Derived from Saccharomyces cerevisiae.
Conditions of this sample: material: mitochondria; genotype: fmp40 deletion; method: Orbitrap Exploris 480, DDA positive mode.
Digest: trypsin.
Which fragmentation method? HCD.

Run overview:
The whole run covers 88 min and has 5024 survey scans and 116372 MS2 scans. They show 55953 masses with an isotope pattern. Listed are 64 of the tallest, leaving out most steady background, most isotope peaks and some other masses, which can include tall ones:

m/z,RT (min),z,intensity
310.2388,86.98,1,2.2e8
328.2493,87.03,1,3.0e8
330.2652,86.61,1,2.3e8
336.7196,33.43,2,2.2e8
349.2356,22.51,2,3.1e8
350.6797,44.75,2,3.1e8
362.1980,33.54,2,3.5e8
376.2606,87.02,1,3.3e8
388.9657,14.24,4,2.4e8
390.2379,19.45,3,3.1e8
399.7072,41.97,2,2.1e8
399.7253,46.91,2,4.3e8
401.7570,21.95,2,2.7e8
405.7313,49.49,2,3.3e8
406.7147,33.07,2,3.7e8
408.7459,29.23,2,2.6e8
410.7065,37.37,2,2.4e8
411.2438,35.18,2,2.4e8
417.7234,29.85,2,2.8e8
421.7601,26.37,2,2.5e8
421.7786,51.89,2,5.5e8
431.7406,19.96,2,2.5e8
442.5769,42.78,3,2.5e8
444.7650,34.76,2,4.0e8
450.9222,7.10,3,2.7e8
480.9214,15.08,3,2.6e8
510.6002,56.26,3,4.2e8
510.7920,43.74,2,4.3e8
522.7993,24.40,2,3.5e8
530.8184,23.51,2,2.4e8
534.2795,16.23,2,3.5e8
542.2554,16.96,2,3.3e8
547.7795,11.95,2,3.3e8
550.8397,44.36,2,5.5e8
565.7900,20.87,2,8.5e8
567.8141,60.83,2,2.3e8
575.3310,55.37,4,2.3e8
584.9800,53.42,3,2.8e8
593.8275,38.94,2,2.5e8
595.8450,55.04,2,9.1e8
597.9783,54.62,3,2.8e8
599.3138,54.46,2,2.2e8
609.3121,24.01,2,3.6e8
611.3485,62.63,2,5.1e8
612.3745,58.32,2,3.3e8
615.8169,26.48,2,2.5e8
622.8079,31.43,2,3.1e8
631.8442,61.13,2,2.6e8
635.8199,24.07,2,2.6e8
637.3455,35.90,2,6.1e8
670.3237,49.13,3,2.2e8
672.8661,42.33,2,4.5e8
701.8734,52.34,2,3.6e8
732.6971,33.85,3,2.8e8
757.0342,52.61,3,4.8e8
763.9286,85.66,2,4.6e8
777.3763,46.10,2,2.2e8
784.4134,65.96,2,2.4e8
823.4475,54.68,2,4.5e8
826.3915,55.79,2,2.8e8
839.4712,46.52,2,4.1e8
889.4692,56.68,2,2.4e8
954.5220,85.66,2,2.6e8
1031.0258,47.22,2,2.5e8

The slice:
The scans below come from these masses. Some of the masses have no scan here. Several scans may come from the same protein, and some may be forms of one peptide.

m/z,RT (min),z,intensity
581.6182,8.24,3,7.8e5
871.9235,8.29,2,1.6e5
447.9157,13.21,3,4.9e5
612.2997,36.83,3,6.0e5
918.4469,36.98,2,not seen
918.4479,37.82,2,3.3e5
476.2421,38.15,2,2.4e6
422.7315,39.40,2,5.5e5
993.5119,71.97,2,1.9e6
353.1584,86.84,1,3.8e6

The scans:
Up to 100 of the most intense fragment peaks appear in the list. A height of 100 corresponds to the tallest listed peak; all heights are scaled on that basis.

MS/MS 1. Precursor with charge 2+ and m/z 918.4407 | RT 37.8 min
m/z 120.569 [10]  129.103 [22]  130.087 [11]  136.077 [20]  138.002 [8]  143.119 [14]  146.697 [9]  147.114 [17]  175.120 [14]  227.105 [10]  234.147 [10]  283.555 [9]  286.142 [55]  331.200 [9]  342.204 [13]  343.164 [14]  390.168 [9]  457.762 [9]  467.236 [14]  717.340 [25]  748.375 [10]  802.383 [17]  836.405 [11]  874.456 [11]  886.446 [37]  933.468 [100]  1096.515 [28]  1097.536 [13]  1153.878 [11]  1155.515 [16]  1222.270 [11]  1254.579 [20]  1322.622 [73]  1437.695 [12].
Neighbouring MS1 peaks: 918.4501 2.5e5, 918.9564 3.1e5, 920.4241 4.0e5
Assigned peaks:
175.120  y1 +R
836.405  y6
933.468  y7 +P
467.236  y7^2+
1096.515  y8 +Y
1322.622  y10 +PE
286.142  b3 +AVD
1097.536  b10
143.119  a2
227.105  int. PE
390.168  int. PEY
136.077  immonium Y
Candidates:
- AVDLN[Deamidated]PEYPPTYYHR: uncertain, 55%
- AVDLNPEYPPTYYHR as its M+1 isotope: outside chance, 35%
Either deamidation, or the instrument picked a heavier isotope.
Protein: Protein TOM71 (TOM71, P38825)

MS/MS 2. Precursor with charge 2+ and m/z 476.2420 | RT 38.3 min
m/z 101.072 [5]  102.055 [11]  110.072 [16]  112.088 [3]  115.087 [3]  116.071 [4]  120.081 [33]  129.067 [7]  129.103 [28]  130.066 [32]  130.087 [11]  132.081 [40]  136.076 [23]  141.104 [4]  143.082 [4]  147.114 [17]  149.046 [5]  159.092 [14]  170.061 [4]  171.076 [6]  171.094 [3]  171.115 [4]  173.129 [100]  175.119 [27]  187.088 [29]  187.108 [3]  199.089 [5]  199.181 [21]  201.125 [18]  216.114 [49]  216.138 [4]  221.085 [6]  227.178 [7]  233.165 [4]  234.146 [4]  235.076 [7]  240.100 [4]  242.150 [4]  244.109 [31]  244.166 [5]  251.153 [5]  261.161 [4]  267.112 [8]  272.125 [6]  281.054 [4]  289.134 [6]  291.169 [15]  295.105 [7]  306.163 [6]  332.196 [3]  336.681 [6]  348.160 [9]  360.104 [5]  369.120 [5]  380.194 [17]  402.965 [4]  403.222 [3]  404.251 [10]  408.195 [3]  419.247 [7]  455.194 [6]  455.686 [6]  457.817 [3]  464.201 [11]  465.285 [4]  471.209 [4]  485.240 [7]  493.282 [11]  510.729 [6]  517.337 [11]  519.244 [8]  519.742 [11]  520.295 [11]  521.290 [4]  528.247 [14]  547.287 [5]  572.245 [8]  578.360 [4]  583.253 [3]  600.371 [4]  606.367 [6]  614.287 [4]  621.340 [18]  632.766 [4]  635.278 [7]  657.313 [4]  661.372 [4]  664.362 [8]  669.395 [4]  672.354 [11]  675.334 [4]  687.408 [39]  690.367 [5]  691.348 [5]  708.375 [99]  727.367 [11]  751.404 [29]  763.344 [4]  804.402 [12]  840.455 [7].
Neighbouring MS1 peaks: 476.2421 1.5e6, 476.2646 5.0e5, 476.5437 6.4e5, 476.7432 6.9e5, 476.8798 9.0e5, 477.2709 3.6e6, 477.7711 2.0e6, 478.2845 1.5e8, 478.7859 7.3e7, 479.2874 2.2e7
Assigned peaks:
175.119  y1 +R
306.163  y2 +M
419.247  y3 +I
520.295  y4 +T
621.340  y5 +T
708.375  y6 +S
244.109  b2 +GW
289.134  y2-NH3
690.367  y6-H2O
691.348  y6-NH3
216.114  a2
403.222  int. STTI
112.088  immonium R-NH3
159.092  immonium W
Candidates:
- GWSTTIMR: secure, 99%
Protein: Putative mitochondrial carrier protein PET8 (PET8, P38921)

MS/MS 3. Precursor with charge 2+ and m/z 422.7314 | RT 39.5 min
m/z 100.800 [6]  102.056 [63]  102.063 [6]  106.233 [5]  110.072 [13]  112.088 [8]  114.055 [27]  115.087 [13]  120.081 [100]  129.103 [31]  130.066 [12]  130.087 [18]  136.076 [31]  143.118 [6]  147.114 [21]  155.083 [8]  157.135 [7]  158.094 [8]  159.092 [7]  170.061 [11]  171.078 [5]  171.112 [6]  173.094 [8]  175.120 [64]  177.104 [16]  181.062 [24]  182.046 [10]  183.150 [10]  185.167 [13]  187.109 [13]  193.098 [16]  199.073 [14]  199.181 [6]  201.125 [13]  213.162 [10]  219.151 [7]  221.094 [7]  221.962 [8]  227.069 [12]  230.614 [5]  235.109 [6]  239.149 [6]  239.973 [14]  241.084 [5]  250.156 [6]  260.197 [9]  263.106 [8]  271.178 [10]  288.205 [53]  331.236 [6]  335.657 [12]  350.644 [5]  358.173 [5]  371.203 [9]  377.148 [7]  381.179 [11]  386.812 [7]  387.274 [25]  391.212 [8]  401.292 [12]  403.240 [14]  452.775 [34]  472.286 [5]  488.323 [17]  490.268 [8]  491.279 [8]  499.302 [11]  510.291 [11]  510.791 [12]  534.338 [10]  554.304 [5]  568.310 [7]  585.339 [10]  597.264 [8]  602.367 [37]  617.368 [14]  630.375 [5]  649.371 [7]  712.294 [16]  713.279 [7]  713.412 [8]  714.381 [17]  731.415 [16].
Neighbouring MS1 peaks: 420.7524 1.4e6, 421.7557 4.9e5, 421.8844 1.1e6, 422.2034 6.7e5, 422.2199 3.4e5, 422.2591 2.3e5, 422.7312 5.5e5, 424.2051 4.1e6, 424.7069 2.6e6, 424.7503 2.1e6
Assigned peaks:
175.120  y1 +R
288.205  y2 +L
401.292  y3 +L
488.323  y4 +S
602.367  y5 +N
731.415  y6 +E
114.055  b1 +[Acetyl]-A
158.094  y1-NH3
271.178  y2-NH3
585.339  y5-NH3
713.412  y6-H2O
714.381  y6-NH3
102.056  immonium E
112.088  immonium R-NH3
Candidates:
- [Acetyl]-AENSLLR: secure, 99%
Protein: Protein TOM71 (TOM71, P38825)

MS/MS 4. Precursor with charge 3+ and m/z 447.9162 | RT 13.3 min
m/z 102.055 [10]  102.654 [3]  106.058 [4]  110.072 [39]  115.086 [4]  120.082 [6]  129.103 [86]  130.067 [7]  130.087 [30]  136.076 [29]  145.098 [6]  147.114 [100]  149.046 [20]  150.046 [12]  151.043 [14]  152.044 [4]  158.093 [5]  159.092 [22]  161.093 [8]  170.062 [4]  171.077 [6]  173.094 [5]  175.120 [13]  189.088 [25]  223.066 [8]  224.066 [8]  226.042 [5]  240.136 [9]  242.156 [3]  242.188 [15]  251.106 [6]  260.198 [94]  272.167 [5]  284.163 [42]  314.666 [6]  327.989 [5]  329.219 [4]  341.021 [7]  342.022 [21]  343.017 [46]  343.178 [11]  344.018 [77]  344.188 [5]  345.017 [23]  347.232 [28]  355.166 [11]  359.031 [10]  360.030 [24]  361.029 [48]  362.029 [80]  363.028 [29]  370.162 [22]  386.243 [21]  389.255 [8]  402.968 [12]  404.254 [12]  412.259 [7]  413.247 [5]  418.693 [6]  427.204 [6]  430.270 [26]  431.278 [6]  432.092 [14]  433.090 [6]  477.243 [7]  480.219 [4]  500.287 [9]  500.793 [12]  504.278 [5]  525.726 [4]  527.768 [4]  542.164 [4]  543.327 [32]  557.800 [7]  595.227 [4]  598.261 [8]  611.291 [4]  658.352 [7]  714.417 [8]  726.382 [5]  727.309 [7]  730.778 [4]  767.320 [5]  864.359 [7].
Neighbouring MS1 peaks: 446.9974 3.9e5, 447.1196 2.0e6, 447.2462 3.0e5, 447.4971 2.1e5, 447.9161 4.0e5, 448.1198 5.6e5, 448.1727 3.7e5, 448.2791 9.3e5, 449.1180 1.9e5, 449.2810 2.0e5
Assigned peaks:
175.120  y1 +R
389.255  y3 +TI
504.278  y4 +D
714.417  y6 +PL
500.287  y8^2+ +ER
557.800  y9^2+ +D
343.178  b3 +ARD
314.666  b5^2+ +ER
477.243  b8^2+ +PLD
527.768  b9^2+ +T
158.093  y1-NH3
611.291  b5-NH3
102.055  immonium E
Candidates:
- ARDERPLDTIR: probable, 90%
Protein: Uncharacterized protein YMR295C (YMR295C, Q03559)

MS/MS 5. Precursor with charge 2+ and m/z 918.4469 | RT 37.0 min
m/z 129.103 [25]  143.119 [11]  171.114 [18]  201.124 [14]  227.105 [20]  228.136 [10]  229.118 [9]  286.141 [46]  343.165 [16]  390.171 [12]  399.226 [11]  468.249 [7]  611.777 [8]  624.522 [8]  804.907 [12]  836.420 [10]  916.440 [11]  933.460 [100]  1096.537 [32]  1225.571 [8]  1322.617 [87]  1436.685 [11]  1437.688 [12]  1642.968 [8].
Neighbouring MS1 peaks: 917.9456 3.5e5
Assigned peaks:
933.460  y7
1225.571  y9 +EY
1322.617  y10 +P
171.114  b2 +AV
286.141  b3 +D
399.226  b4 +L
1096.537  b10
916.440  y7-NH3
143.119  a2
201.124  int. DL-CO
227.105  int. PE
228.136  int. LN
229.118  int. DL
343.165  int. DLN
390.171  int. PEY
Candidates:
- AVDLNPEYPPTYYHR as its M+1 isotope: secure, 99%
Protein: Protein TOM71 (TOM71, P38825)

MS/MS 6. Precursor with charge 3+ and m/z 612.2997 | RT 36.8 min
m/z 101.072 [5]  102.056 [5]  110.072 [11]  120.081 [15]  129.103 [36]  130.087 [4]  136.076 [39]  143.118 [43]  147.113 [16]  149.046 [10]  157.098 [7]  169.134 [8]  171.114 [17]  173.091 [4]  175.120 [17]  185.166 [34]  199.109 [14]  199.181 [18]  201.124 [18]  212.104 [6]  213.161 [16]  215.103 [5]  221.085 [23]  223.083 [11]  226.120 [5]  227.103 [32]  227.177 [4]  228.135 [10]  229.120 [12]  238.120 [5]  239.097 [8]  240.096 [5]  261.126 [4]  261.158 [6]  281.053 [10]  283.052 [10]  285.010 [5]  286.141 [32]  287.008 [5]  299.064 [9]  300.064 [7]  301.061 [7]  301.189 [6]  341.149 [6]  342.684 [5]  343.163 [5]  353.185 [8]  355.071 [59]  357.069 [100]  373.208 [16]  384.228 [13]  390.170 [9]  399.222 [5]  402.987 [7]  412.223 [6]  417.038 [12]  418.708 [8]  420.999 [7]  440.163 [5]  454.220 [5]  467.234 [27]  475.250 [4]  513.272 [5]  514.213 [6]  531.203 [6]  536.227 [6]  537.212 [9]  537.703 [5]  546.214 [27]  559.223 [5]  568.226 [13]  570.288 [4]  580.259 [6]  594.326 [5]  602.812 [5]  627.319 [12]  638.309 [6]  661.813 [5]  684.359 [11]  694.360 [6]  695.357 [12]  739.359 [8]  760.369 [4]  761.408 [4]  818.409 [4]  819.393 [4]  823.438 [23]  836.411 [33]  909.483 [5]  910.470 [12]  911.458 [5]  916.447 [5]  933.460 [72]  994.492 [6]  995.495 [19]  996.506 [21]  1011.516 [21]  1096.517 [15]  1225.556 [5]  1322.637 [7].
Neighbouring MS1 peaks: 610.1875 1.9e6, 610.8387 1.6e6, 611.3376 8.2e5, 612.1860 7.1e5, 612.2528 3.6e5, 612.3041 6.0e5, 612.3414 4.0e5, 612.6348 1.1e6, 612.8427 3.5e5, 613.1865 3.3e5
Assigned peaks:
175.120  y1 +R
475.250  y3 +YH
238.120  y3^2+
638.309  y4 +Y
836.411  y6 +PT
418.708  y6^2+
933.460  y7 +P
467.234  y7^2+
1225.556  y9 +EY
1322.637  y10 +P
661.813  y10^2+
171.114  b2 +AV
286.141  b3 +D
399.222  b4 +L
513.272  b5 +N
739.359  b7 +PE
1096.517  b10 +YPP
818.409  y6-H2O
819.393  y6-NH3
916.447  y7-NH3
143.118  a2
341.149  int. NPE
343.163  int. DLN
390.170  int. PEY
102.056  immonium E
110.072  immonium H
136.076  immonium Y
Candidates:
- AVDLNPEYPPTYYHR: secure, 99%
Protein: Protein TOM71 (TOM71, P38825)

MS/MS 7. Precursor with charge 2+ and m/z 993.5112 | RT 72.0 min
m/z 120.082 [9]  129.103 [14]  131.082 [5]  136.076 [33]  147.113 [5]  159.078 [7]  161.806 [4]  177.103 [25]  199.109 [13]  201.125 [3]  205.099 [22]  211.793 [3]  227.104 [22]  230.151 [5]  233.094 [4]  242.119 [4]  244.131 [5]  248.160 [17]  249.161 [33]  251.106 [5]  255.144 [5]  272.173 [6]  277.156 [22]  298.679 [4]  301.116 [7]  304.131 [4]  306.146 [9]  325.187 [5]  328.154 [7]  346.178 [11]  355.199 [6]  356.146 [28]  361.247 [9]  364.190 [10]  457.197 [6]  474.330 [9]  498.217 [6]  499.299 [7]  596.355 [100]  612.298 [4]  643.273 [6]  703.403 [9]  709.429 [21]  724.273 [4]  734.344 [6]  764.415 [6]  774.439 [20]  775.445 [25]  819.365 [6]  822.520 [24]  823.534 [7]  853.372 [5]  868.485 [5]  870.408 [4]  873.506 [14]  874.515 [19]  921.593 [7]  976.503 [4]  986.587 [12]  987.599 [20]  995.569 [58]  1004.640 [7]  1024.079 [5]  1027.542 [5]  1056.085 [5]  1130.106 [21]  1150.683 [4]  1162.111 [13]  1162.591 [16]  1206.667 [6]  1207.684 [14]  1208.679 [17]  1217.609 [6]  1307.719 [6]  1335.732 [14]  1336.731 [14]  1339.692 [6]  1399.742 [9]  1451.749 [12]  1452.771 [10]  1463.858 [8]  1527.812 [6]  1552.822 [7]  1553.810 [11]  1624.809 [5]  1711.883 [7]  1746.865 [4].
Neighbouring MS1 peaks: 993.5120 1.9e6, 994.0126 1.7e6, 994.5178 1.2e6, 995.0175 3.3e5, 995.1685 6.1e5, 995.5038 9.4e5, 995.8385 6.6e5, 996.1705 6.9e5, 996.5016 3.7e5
Assigned peaks:
147.113  y1 +K
248.160  y2 +T
361.247  y3 +L
474.330  y4 +L
703.403  y6 +ND
774.439  y7 +A
873.506  y8 +V
986.587  y9 +L
1206.667  y11 +GY
1335.732  y12 +E
277.156  b2 +LY
364.190  b3 +S
129.103  y1-H2O
230.151  y2-H2O
346.178  b3-H2O
819.365  b8-H2O
249.161  a2
301.116  int. AND
136.076  immonium Y
1336.731  y12 isotope
Candidates:
- LYSATDEGYLVANDLLTK: secure, 99%
Protein: Protein TOM71 (TOM71, P38825)

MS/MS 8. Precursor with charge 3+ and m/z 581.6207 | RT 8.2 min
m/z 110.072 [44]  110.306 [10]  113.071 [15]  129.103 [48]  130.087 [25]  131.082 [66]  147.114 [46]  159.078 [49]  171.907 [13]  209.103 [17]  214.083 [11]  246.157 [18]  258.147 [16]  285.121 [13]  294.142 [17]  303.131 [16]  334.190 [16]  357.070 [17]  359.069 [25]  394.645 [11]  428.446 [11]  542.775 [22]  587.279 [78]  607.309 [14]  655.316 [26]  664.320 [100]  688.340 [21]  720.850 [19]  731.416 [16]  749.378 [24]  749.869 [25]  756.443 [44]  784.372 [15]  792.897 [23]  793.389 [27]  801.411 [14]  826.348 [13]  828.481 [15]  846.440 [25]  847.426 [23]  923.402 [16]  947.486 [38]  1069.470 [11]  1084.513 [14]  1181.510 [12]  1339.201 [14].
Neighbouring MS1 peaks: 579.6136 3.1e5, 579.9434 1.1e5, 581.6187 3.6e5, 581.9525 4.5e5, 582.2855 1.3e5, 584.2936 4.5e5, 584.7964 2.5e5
Assigned peaks:
147.114  y1 +K
731.416  y6
846.440  y7 +D
947.486  y8 +T
542.775  y9^2+ +H
664.320  y12^2+ +N[Deamidated]GA
720.850  y13^2+ +I
749.378  y14^2+ +G
792.897  y15^2+ +S
159.078  b2 +AS
303.131  b4 +SG
129.103  y1-H2O
130.087  y1-NH3
655.316  y12-H2O^2+
784.372  y15-NH3^2+
285.121  b4-H2O
131.082  a2
209.103  int. AH
258.147  int. SGI
110.072  immonium H
Candidates:
- ASSGIN[Deamidated]GAHTDTQQNLK: probable, 85%
Protein: Fumarate reductase 2 (OSM1, P21375)

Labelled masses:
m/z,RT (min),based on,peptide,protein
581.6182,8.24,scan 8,ASSGIN[Deamidated]GAHTDTQQNLK,OSM1
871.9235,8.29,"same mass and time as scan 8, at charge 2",ASSGIN[Deamidated]GAHTDTQQNLK,OSM1
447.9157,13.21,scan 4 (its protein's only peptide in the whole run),ARDERPLDTIR,YMR295C (rests on one peptide)
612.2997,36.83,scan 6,AVDLNPEYPPTYYHR,TOM71
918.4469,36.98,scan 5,AVDLNPEYPPTYYHR as its M+1 isotope,TOM71
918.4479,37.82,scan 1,AVDLN[Deamidated]PEYPPTYYHR (uncertain),TOM71
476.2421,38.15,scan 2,GWSTTIMR,PET8
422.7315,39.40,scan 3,[Acetyl]-AENSLLR,TOM71
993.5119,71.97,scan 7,LYSATDEGYLVANDLLTK,TOM71
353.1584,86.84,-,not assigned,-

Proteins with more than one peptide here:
- Scans 1, 3, 5, 6 and 7: 3 peptides of Protein TOM71 (TOM71, P38825). These scans cover residues 2-8, 305-322 and 404-418 of its 639 residues.